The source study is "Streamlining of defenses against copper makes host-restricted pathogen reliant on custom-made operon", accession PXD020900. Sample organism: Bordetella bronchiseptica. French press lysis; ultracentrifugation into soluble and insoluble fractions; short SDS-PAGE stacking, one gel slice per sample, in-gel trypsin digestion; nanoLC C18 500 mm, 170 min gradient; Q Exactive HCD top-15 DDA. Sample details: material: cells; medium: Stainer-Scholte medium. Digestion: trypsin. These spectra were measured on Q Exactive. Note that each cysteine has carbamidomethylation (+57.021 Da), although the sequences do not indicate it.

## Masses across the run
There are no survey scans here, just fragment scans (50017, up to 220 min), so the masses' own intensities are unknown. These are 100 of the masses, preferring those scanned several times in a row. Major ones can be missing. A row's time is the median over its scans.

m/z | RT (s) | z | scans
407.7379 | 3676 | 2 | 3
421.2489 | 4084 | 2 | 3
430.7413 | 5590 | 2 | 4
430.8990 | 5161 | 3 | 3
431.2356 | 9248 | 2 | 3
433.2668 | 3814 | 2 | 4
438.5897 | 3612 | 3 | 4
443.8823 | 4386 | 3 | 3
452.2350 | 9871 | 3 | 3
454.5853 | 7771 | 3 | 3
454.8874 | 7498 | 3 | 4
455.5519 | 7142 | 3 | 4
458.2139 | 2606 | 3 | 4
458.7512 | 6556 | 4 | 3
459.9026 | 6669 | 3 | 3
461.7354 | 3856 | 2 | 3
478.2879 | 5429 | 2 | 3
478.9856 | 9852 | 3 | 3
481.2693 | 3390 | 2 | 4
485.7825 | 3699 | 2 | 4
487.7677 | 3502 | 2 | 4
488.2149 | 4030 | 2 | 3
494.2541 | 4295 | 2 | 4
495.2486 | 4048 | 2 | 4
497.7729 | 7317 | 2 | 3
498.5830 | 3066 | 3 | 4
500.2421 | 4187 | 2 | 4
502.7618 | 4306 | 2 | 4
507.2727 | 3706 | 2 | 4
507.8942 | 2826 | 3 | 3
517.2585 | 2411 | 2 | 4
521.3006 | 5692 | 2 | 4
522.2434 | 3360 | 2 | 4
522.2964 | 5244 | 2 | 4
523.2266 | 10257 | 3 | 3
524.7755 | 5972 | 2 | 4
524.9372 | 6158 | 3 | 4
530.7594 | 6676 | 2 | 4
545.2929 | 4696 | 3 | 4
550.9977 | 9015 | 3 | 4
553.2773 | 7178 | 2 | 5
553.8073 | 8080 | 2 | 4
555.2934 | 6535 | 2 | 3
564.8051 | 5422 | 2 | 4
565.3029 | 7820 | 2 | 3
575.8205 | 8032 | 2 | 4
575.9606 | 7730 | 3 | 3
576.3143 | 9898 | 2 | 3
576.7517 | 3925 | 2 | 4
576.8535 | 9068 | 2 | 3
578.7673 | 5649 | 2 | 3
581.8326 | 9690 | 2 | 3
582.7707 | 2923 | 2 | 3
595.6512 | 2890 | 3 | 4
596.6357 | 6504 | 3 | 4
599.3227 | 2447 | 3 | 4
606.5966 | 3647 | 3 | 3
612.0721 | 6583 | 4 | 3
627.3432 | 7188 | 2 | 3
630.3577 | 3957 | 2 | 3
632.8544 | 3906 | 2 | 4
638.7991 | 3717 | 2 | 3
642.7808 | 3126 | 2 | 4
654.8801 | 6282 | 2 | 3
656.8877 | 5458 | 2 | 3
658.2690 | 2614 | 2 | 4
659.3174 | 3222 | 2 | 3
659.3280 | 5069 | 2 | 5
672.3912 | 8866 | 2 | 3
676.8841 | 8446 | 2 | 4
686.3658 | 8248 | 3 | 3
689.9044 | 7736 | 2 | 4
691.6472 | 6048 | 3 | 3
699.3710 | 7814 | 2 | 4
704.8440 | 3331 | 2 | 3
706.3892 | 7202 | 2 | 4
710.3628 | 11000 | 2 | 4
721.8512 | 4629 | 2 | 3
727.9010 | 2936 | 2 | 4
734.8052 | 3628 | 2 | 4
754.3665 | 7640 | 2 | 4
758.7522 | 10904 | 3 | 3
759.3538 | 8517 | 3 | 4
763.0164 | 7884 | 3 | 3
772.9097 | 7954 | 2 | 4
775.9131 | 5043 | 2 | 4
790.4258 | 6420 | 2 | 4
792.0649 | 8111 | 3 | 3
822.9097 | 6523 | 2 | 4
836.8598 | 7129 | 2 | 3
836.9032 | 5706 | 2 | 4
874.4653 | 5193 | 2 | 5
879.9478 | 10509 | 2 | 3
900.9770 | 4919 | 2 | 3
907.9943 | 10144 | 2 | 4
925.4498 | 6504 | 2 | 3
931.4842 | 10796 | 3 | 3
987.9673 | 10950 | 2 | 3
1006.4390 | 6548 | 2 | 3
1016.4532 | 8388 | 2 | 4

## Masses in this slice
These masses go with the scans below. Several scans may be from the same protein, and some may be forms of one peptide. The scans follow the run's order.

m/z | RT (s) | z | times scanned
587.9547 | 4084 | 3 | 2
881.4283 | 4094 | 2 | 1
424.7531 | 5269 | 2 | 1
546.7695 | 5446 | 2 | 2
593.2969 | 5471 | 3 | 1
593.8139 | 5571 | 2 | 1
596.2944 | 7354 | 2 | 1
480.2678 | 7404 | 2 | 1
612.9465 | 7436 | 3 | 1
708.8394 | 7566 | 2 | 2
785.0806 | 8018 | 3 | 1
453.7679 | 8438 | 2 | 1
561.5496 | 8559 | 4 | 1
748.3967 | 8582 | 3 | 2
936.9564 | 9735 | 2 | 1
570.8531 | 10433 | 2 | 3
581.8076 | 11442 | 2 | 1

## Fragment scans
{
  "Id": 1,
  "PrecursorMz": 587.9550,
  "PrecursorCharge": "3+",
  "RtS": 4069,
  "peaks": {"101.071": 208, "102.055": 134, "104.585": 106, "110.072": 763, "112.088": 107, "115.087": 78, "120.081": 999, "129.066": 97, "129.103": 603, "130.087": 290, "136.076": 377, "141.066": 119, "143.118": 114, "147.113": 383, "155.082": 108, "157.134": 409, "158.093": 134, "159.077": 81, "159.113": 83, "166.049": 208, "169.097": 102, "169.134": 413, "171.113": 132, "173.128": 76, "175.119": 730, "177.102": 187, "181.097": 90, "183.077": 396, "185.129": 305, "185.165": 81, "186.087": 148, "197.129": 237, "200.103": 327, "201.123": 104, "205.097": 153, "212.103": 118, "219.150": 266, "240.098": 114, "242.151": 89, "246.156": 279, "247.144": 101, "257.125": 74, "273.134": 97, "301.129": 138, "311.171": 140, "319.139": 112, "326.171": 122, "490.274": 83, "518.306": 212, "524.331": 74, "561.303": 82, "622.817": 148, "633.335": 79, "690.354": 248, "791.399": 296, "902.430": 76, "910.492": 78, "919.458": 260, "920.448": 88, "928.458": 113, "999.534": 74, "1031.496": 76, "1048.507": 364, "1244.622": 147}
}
Possible peptides:
1. AQGFNPVEQTGDTNKR (99%)
Protein: Fimbrial protein (L490_3278, A0ABR4RIZ0)
Fragment ions: imm. Q 101.071, imm. E 102.055, imm. R-NH3 112.088, imm. F 120.081, y1-NH3 158.093, y1 175.119, b2-NH3 183.077, b2 200.103, b3-NH3 240.098, b3 257.125, NPV internal 311.171, GFN internal 319.139, PVE internal 326.171, y4 518.306, y11++ 622.817, y5 633.335, y6 690.354, y7 791.399, y8-NH3 902.430, y8 919.458, y9 1048.507, y11 1244.622

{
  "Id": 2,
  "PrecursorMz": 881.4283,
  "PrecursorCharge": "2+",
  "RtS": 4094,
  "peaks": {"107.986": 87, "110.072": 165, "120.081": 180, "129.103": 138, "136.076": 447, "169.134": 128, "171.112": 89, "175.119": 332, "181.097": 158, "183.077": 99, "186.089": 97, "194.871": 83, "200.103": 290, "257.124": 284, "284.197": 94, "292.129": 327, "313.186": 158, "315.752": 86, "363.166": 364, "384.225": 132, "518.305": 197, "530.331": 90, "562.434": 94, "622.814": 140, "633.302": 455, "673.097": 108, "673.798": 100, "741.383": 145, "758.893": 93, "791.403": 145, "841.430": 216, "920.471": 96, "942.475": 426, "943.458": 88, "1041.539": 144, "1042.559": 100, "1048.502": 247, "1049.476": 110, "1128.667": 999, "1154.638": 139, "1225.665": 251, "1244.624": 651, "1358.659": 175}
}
The same neutral mass as scan 1, in a different charge state and at about the same time. The peaks in common include that scan's b2, b3, y1, y4, y7, y9, y11 and y11++.
Possible peptides:
1. AQGFNPVEQTGDTNKR (99%)
Protein: Fimbrial protein (L490_3278, A0ABR4RIZ0)
Fragment ions: imm. F 120.081, y1 175.119, b2-NH3 183.077, b2 200.103, b3 257.124, y4 518.305, y11++ 622.814, y7 791.403, y9 1048.502, y11 1244.624, y12 1358.659

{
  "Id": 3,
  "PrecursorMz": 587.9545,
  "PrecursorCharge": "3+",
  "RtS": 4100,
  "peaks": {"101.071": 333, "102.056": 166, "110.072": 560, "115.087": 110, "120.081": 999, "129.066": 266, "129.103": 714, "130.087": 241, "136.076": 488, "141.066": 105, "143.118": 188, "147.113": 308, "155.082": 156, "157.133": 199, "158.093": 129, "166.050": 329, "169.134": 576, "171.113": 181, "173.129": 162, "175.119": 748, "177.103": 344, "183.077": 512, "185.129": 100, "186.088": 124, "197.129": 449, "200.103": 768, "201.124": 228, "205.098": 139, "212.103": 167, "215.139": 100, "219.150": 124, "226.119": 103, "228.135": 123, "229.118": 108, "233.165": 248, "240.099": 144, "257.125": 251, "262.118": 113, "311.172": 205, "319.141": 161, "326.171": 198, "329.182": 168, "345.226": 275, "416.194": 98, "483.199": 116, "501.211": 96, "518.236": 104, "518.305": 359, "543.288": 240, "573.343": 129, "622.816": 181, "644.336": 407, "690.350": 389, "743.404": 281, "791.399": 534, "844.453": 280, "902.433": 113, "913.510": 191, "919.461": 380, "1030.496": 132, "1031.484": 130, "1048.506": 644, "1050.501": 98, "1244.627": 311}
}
The same neutral mass as scan 2, at another charge and at about the same time. The peaks in common include that scan's b2, b3, y1, y4, y7, y9, y11 and y11++.
Possible peptides:
1. AQGFNPVEQTGDTNKR (99%)
Protein: Fimbrial protein (L490_3278, A0ABR4RIZ0)
Fragment ions: imm. Q 101.071, imm. E 102.056, imm. F 120.081, y1-NH3 158.093, y1 175.119, b2-NH3 183.077, b2 200.103, b3-NH3 240.099, b3 257.125, NPV internal 311.172, GFN internal 319.141, PVE internal 326.171, GFNP internal 416.194, b5-NH3 501.211, b5 518.236, y4 518.305, y11++ 622.816, y6 690.350, y7 791.399, y8-NH3 902.433, y8 919.461, y9-H2O 1030.496, y9-NH3 1031.484, y9 1048.506, y11 1244.627

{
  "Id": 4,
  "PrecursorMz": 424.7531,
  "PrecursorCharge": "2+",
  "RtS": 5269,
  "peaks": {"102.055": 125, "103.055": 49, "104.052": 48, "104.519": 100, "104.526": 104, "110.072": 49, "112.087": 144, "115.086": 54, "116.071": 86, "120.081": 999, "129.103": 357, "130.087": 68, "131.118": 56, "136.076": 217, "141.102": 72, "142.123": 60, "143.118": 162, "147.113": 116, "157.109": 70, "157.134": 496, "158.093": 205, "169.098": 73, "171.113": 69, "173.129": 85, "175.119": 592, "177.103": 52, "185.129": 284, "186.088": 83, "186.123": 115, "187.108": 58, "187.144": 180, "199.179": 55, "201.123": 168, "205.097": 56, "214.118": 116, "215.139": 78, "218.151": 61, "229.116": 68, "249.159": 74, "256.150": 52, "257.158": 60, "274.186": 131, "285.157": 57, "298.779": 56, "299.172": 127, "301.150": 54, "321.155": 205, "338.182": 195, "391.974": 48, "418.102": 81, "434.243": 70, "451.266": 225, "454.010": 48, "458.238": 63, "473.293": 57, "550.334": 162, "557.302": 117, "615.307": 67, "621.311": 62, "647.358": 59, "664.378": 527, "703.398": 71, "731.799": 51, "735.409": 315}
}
Possible peptides:
1. LANVLYR (99%)
Protein: serine O-acetyltransferase (L490_1583, A0ABR4RDJ3)
Fragment ions: imm. R-NH3 112.087, imm. Y 136.076, y1-H2O 157.109, a2 157.134, y1-NH3 158.093, y1 175.119, b2 185.129, AN internal 186.088, NV-CO internal 186.123, NV internal 214.118, ANV internal 285.157, b3 299.172, y2-NH3 321.155, y2 338.182, y3-NH3 434.243, y3 451.266, y4 550.334, y5 664.378, y6 735.409

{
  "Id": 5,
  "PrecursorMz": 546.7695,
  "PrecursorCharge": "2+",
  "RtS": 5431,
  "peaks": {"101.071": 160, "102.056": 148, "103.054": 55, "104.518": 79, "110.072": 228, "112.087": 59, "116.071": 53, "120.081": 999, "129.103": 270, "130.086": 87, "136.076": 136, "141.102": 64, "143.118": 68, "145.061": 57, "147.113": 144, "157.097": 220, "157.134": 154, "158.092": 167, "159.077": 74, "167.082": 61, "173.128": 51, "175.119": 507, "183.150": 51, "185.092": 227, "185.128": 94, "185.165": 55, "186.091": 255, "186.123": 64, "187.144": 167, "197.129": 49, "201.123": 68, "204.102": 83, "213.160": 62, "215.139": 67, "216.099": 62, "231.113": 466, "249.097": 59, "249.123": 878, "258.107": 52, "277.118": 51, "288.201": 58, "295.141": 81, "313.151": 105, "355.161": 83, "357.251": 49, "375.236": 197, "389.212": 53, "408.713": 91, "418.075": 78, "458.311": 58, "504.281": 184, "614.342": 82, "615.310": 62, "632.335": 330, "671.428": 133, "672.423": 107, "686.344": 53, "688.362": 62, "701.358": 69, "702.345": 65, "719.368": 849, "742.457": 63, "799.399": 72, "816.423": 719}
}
Possible peptides:
1. EFPSQESLR (99%)
Protein: serine O-acetyltransferase (L490_1583, A0ABR4RDJ3)
Fragment ions: imm. Q 101.071, a1 102.056, imm. R-NH3 112.087, imm. F 120.081, PS-CO internal 157.097, y1-NH3 158.092, PS-H2O internal 167.082, SL-CO internal 173.128, y1 175.119, PS internal 185.092, SL internal 201.123, SQ internal 216.099, a2 249.123, QE internal 258.107, b2 277.118, y2 288.201, PSQ-H2O internal 295.141, PSQ internal 313.151, y3 375.236, y7++ 408.713, y4 504.281, y5-NH3 615.310, y5 632.335, y6-H2O 701.358, y6-NH3 702.345, y6 719.368, y7-NH3 799.399, y7 816.423

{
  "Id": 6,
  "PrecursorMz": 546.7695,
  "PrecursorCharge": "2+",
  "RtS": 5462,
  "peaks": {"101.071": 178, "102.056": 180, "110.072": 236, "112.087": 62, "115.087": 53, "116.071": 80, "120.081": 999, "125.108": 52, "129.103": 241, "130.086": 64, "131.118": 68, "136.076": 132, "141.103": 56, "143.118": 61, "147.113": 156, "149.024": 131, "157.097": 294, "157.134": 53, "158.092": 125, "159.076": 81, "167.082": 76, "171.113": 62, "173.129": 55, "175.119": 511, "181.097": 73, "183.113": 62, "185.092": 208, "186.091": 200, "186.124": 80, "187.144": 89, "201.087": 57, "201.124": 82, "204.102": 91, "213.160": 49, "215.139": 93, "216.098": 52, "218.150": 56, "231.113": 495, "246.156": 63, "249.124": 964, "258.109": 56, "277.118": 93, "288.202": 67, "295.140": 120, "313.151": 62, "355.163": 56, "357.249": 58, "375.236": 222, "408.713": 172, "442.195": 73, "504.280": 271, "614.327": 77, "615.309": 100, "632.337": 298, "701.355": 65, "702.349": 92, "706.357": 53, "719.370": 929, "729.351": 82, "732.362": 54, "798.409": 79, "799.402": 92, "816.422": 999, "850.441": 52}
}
Same precursor as scan 5. Shared peaks include scan 5's y1, y2, y3, y4, y5, y6, y7 and y7++.
Possible peptides:
1. EFPSQESLR (99%)
Protein: serine O-acetyltransferase (L490_1583, A0ABR4RDJ3)
Fragment ions: imm. Q 101.071, a1 102.056, imm. R-NH3 112.087, imm. F 120.081, PS-CO internal 157.097, y1-NH3 158.092, PS-H2O internal 167.082, SL-CO internal 173.129, y1 175.119, SL-H2O internal 183.113, PS internal 185.092, SL internal 201.124, SQ internal 216.098, a2 249.124, QE internal 258.109, b2 277.118, y2 288.202, PSQ-H2O internal 295.140, PSQ internal 313.151, y3 375.236, y7++ 408.713, PSQE internal 442.195, y4 504.280, y5-H2O 614.327, y5-NH3 615.309, y5 632.337, y6-H2O 701.355, y6-NH3 702.349, y6 719.370, y7-H2O 798.409, y7-NH3 799.402, y7 816.422

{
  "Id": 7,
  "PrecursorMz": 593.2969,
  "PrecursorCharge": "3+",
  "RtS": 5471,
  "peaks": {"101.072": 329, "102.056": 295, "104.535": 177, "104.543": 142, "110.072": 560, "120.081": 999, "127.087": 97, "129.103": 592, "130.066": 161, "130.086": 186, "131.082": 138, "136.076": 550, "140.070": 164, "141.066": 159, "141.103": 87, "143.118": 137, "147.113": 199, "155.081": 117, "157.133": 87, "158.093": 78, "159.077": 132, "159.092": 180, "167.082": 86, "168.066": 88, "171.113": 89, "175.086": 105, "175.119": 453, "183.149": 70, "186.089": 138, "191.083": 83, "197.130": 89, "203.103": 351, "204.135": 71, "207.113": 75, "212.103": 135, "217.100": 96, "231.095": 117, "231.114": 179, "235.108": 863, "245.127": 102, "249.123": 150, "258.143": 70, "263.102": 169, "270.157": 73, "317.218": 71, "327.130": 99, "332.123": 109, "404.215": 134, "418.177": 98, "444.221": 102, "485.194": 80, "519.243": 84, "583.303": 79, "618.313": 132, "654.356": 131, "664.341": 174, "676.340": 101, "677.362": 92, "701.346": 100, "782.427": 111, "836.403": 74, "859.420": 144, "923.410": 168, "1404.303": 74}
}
Possible peptides:
1. TEPNDTGPALQAEHLGK (90%)
Protein: Lipoprotein-releasing system ATP-binding protein LolD (lolD, Q7WK40)
Fragment ions: imm. Q 101.072, imm. E 102.056, imm. H 110.072, y1-H2O 129.103, y1-NH3 130.086, y1 147.113, a2 203.103, y2 204.135, b2 231.095, y3 317.218, y6 654.356, y7 782.427
Another precursor seems to contribute: DFSAM[+15.9949]VDAGEK, charge 2, m/z 593.26; its peaks: b2 263.102, y4 404.215, y5 519.243, y6 618.313, y9 923.410

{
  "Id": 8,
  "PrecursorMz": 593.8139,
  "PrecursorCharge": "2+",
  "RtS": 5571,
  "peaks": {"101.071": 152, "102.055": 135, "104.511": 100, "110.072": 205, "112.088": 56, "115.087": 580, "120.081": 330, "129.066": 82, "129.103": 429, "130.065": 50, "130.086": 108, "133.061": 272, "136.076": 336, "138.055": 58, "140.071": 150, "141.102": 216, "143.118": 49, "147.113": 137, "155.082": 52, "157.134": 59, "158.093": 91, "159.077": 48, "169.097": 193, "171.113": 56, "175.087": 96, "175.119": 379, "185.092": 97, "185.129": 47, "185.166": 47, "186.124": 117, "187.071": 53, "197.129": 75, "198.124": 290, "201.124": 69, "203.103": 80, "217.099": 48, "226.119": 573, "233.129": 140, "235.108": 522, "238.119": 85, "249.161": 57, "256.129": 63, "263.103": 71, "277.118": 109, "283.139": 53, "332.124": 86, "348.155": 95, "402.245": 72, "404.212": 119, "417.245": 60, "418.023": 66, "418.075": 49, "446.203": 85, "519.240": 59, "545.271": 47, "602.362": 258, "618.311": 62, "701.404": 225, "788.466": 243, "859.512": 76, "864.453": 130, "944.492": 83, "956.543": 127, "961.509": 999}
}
Possible peptides:
1. PQPYGQVLER (99%)
Protein: serine O-acetyltransferase (L490_1583, A0ABR4RDJ3)
Fragment ions: imm. Q 101.071, imm. E 102.055, imm. R-NH3 112.088, imm. Y 136.076, y1-NH3 158.093, y1 175.119, a2 198.124, b2 226.119, y3 417.245, QPYG internal 446.203, PYGQV internal 545.271, y7 864.453, y8-NH3 944.492, y8 961.509

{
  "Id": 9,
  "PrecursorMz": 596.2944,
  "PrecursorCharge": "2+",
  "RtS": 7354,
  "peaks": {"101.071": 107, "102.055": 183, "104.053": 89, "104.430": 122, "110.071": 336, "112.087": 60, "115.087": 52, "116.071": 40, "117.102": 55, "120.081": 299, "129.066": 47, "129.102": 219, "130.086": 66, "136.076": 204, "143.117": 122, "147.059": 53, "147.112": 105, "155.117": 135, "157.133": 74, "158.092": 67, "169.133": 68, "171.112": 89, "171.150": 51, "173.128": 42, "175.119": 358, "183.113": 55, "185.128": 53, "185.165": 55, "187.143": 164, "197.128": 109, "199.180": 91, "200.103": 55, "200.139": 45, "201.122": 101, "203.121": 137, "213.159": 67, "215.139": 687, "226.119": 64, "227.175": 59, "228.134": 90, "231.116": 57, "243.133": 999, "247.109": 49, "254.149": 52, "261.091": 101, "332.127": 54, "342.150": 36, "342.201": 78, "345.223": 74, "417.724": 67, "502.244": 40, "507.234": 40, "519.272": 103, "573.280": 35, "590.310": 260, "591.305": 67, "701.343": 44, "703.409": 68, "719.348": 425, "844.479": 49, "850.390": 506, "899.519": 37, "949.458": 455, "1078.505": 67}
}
Possible peptides:
1. IEVWM[+15.9949]DGGIR (99%)
Protein: Dehydrogenase, FMN-dependent (L490_4813, A0ABR4RFC5)
Fragment ions: imm. E 102.055, imm. M 104.053, imm. R-NH3 112.087, y1-NH3 158.092, y1 175.119, a2 215.139, GGI internal 228.134, b2 243.133, b3 342.201, y3 345.223, y7 850.390, y8 949.458, y9 1078.505

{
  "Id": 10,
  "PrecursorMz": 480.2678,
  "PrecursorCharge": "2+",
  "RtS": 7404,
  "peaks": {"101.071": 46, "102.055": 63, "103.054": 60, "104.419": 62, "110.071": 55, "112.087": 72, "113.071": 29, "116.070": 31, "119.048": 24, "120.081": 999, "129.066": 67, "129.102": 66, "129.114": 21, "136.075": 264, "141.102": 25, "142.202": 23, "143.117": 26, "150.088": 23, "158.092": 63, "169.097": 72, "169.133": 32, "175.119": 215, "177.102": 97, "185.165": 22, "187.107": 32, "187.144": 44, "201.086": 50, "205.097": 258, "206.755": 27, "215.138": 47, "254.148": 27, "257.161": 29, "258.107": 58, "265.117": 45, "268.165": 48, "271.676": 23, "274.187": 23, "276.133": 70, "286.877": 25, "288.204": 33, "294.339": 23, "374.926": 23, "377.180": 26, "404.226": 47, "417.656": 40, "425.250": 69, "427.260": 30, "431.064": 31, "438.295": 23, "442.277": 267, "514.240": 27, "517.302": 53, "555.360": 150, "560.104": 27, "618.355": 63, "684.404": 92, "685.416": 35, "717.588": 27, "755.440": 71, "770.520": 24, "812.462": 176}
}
Possible peptides:
1. FGAELPAVR (99%)
Protein: serine O-acetyltransferase (L490_1583, A0ABR4RDJ3)
Fragment ions: GA-CO internal 101.071, imm. E 102.055, imm. R-NH3 112.087, imm. F 120.081, GA internal 129.066, imm. R 129.114, PA-CO internal 141.102, y1-NH3 158.092, PA internal 169.097, y1 175.119, a2 177.102, AE internal 201.086, b2 205.097, y2-NH3 257.161, GAE internal 258.107, PAV internal 268.165, y2 274.187, b3 276.133, y4-NH3 425.250, y4 442.277, y5 555.360, y6 684.404, y7 755.440, y8 812.462

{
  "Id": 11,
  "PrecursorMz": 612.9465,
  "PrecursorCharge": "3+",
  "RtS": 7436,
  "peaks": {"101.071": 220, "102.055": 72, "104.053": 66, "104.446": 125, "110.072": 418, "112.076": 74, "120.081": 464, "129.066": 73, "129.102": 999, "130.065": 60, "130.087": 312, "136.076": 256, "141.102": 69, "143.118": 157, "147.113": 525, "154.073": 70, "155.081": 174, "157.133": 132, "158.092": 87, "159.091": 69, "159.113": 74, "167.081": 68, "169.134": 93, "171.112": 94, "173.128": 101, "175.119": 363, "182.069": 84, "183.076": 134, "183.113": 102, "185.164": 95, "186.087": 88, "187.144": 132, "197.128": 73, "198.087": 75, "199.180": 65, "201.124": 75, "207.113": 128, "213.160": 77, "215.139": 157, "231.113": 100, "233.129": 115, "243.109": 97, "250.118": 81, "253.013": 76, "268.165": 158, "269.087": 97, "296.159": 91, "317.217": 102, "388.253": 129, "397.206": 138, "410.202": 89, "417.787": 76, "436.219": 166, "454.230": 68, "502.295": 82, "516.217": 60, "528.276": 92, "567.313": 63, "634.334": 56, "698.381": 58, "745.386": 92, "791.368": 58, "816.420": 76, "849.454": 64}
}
Possible peptides: unidentified

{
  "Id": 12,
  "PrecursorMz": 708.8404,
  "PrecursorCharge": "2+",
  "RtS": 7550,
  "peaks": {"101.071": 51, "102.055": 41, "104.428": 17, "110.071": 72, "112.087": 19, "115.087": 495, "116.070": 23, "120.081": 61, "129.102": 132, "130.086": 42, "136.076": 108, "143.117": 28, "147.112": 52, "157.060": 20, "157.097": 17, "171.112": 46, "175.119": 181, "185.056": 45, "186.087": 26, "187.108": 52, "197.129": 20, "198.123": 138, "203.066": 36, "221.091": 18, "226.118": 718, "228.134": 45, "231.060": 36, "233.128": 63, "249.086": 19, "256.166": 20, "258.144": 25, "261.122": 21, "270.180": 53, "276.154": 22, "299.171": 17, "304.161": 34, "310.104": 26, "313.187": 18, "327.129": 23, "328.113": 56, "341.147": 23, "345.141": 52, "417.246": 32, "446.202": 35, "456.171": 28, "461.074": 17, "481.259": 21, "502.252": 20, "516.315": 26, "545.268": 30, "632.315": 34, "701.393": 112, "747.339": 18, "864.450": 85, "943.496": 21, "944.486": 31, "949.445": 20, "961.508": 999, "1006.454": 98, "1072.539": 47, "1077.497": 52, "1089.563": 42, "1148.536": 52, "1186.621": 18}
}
Relative to scan 8, this peptide measures about 230.05 Da heavier. Recurring here: that scan's y1, y3, y7 and y8. Moved by the same mass: that scan's b2 to 456.171 (b4 here).
Possible peptides:
1. DDPQPYGQVLER (99%)
Protein: serine O-acetyltransferase (L490_1583, A0ABR4RDJ3)
Fragment ions: imm. Q 101.071, imm. E 102.055, imm. R-NH3 112.087, imm. Y 136.076, y1 175.119, a2 203.066, b2 231.060, y2 304.161, b3-H2O 310.104, b3 328.113, DPQ internal 341.147, y3 417.246, QPYG internal 446.202, b4 456.171, y8++ 481.259, y4 516.315, PYGQV internal 545.268, y6 701.393, y7 864.450, y8-H2O 943.496, y8-NH3 944.486, y8 961.508, y9-NH3 1072.539, y9 1089.563, y10 1186.621
Another precursor seems to contribute: LGVAAGTTDEAWAR, charge 2, m/z 709.36; its peaks: b2 171.112, b3 270.180, y5 632.315, y6 747.339, y9 1006.454, y10 1077.497, y11 1148.536

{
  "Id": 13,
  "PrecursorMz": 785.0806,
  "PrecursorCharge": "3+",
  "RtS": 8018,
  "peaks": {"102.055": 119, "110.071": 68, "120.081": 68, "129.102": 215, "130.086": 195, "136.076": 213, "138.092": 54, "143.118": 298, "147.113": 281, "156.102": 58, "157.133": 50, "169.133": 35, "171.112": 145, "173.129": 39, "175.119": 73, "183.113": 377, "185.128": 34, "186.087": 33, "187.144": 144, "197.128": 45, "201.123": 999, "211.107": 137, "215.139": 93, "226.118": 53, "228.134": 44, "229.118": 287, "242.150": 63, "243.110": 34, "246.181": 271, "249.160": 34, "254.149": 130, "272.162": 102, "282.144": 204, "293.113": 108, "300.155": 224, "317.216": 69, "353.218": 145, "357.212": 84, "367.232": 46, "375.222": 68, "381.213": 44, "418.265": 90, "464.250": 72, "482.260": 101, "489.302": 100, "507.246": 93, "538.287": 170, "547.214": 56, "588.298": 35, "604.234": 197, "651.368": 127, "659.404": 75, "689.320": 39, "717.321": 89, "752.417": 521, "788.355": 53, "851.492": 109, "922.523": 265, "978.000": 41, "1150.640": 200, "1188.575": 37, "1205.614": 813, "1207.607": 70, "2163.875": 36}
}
Possible peptides: unidentified

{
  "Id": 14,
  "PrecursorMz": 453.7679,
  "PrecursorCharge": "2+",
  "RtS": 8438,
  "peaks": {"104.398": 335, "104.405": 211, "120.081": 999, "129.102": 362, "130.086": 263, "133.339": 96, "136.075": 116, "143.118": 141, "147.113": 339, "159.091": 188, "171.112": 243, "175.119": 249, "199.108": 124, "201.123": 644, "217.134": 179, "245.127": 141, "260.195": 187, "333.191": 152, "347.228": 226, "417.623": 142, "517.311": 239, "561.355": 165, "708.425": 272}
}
Possible peptides:
1. TPFTISLK (99%)
Protein: Fimbrial protein (L490_3278, A0ABR4RIZ0)
Fragment ions: imm. F 120.081, y1-H2O 129.102, y1-NH3 130.086, y1 147.113, a2 171.112, b2 199.108, IS internal 201.123, PF-CO internal 217.134, PF internal 245.127, y2 260.195, y3 347.228, y5 561.355, y6 708.425

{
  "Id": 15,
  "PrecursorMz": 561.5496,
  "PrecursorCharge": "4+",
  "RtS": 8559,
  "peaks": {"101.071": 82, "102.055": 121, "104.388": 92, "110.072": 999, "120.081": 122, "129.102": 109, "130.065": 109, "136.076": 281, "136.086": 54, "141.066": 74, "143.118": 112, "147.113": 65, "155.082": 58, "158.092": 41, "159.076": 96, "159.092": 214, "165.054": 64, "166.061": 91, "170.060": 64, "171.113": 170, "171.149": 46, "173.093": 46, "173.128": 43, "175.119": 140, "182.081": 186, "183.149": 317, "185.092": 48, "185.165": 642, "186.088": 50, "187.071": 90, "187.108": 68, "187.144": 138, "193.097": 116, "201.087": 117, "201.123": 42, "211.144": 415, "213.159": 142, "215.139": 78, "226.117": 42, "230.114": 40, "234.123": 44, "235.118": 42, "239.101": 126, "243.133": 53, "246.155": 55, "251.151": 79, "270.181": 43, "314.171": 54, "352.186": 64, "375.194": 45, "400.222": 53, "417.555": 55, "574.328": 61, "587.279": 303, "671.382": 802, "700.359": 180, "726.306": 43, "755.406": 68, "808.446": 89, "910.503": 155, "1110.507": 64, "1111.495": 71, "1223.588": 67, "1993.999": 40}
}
Possible peptides:
1. IVAEIAHSDTGIDIHPGATIGR (60%)
2. another sequence or form (40%)
Protein: serine O-acetyltransferase (L490_1583, A0ABR4RDJ3), if the peptide is right
Fragment ions: imm. E 102.055, imm. H 110.072, y1-NH3 158.092, y1 175.119, a2 185.165, b2 213.159, PGA internal 226.117, GAT internal 230.114, AEI internal 314.171, y6 574.328, y7 671.382, y8 808.446

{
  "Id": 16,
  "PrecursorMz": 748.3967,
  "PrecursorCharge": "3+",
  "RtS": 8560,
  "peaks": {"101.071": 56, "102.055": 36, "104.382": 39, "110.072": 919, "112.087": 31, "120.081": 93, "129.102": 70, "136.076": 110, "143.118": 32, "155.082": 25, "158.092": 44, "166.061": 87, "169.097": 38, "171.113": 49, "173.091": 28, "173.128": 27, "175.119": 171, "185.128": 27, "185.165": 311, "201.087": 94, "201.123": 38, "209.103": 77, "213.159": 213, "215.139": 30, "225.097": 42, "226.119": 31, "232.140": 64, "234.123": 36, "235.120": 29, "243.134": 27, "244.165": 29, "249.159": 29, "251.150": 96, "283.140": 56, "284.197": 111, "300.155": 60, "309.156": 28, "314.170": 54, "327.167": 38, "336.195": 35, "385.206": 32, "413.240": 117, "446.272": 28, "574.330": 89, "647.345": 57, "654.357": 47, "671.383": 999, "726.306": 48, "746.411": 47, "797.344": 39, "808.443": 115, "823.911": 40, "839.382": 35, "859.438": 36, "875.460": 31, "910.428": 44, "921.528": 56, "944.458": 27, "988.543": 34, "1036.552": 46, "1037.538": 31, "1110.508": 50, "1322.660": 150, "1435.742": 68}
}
Possible peptides:
1. IVAEIAHSDTGIDIHPGATIGR (99%)
Protein: serine O-acetyltransferase (L490_1583, A0ABR4RDJ3)
Fragment ions: imm. E 102.055, imm. H 110.072, imm. R-NH3 112.087, VA-CO internal 143.118, PG internal 155.082, y1-NH3 158.092, VA internal 171.113, AT internal 173.091, y1 175.119, IA internal 185.128, a2 185.165, AE internal 201.087, AH internal 209.103, b2 213.159, TI internal 215.139, HS internal 225.097, PGA internal 226.119, y2 232.140, HP internal 235.120, EI internal 243.134, IH internal 251.150, b3 284.197, VAE internal 300.155, AEI internal 314.170, PGAT internal 327.167, y7++ 336.195, AEIA internal 385.206, b4 413.240, y4 446.272, y6 574.330, y13++ 654.357, y7 671.383, y8 808.443, y16++ 823.911, y17++ 859.438, y9 921.528, y10 1036.552, b13 1322.660, b14 1435.742

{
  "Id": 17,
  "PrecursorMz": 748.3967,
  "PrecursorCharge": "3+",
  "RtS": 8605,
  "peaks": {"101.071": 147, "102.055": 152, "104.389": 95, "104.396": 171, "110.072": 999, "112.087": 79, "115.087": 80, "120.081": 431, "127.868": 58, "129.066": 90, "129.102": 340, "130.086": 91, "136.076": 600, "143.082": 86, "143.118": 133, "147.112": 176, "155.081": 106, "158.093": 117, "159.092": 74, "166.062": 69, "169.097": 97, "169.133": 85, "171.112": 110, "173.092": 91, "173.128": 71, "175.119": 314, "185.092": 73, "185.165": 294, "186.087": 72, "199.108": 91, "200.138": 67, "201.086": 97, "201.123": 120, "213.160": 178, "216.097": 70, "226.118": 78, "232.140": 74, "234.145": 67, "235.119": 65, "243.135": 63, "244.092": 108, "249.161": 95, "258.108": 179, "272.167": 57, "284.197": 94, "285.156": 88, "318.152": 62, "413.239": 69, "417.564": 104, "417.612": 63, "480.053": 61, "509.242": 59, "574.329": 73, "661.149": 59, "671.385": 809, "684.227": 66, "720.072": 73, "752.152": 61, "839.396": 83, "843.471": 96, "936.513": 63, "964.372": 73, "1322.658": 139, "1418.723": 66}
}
Same precursor as scan 16. Shared peaks include scan 16's b2, b3, b4, b13, y1, y2, y6 and y7.
Possible peptides:
1. IVAEIAHSDTGIDIHPGATIGR (90%)
Protein: serine O-acetyltransferase (L490_1583, A0ABR4RDJ3)
Fragment ions: imm. E 102.055, imm. H 110.072, imm. R-NH3 112.087, y1-NH3 158.093, y1 175.119, a2 185.165, b2 213.160, PGA internal 226.118, y2 232.140, b3 284.197, b4 413.239, y6 574.329, y7 671.385, b13 1322.658

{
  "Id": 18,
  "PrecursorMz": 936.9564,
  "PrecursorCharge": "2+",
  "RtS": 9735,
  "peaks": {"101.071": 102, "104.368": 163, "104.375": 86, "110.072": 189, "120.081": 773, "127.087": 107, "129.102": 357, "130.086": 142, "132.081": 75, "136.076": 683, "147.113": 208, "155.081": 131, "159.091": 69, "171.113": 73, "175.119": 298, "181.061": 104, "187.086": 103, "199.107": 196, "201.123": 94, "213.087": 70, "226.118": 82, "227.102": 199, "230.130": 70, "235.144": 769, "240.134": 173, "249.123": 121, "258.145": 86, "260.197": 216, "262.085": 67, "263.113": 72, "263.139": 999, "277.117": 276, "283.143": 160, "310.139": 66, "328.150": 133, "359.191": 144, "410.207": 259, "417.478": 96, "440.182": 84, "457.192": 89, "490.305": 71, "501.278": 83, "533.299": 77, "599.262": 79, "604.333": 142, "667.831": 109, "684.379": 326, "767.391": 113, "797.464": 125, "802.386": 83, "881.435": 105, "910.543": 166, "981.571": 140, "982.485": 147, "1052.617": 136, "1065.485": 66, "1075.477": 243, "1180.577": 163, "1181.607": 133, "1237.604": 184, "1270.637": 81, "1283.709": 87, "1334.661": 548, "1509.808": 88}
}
Possible peptides:
1. VYFEPGPTTNYATGDLK (99%)
Protein: Fimbrial protein (L490_3278, A0ABR4RIZ0)
Fragment ions: imm. F 120.081, PG-CO internal 127.087, y1-H2O 129.102, y1-NH3 130.086, imm. Y 136.076, y1 147.113, PG internal 155.081, PT-CO internal 171.113, PT internal 199.107, EP internal 227.102, a2 235.144, FE-CO internal 249.123, y2 260.197, b2 263.139, FE internal 277.117, b3 410.207, YFE internal 440.182, y5 533.299, y6 604.333, y13++ 667.831, y7 767.391, y8 881.435, y9 982.485, y11 1180.577, y12 1237.604, y13 1334.661

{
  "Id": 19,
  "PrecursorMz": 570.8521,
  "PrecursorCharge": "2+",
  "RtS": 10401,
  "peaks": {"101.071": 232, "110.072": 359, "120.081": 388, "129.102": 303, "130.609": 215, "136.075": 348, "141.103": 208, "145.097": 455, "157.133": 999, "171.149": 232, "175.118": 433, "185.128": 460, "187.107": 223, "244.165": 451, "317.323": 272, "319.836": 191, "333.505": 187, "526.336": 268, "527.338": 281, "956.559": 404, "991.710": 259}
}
Possible peptides: no confident match

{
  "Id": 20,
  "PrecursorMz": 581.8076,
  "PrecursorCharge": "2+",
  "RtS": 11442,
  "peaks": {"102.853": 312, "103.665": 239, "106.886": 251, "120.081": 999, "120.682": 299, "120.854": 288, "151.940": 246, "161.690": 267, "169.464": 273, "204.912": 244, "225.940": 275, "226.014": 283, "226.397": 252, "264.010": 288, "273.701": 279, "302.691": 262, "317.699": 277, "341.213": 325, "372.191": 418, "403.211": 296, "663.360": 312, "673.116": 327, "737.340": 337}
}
Possible peptides:
1. [-17.0265]-QLFGALFPMR (90%)
Protein: serine O-acetyltransferase (L490_1583, A0ABR4RDJ3)
Fragment ions: imm. F 120.081, b3 372.191, y3 403.211, y5 663.360

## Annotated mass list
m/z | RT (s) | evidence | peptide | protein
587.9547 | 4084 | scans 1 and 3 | AQGFNPVEQTGDTNKR | Fimbrial protein (A0ABR4RIZ0)
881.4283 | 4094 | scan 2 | AQGFNPVEQTGDTNKR | Fimbrial protein (A0ABR4RIZ0)
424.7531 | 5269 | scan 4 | LANVLYR | serine O-acetyltransferase (A0ABR4RDJ3)
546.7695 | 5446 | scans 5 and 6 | EFPSQESLR | serine O-acetyltransferase (A0ABR4RDJ3)
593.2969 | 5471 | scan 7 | TEPNDTGPALQAEHLGK | lolD
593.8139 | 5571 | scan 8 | PQPYGQVLER | serine O-acetyltransferase (A0ABR4RDJ3)
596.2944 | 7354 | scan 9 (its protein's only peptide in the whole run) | IEVWM[+15.9949]DGGIR | Dehydrogenase, FMN-dependent (A0ABR4RFC5) (rests on one peptide)
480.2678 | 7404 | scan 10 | FGAELPAVR | serine O-acetyltransferase (A0ABR4RDJ3)
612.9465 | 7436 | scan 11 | unknown | -
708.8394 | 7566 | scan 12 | DDPQPYGQVLER | serine O-acetyltransferase (A0ABR4RDJ3)
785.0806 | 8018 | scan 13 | unknown | -
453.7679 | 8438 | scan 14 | TPFTISLK | Fimbrial protein (A0ABR4RIZ0)
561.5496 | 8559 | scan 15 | IVAEIAHSDTGIDIHPGATIGR (uncertain) | serine O-acetyltransferase (A0ABR4RDJ3), if the peptide is right
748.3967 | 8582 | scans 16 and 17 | IVAEIAHSDTGIDIHPGATIGR | serine O-acetyltransferase (A0ABR4RDJ3)
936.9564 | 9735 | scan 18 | VYFEPGPTTNYATGDLK | Fimbrial protein (A0ABR4RIZ0)
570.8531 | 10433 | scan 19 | unknown | -
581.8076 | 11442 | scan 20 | [-17.0265]-QLFGALFPMR | serine O-acetyltransferase (A0ABR4RDJ3)

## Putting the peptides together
- Scans 1, 2, 3, 14 and 18: 3 peptides of Fimbrial protein (L490_3278, A0ABR4RIZ0). These scans cover residues 77-84, 96-112 and 162-177 of its 210 residues.
- Scans 4, 5, 6, 8, 10, 12, 16, 17 and 20: 7 peptides of serine O-acetyltransferase (L490_1583, A0ABR4RDJ3). These scans cover residues 45-53, 58-67, 107-118, 126-134, 172-178 and 187-208 of its 317 residues. Scan 15 may belong here too.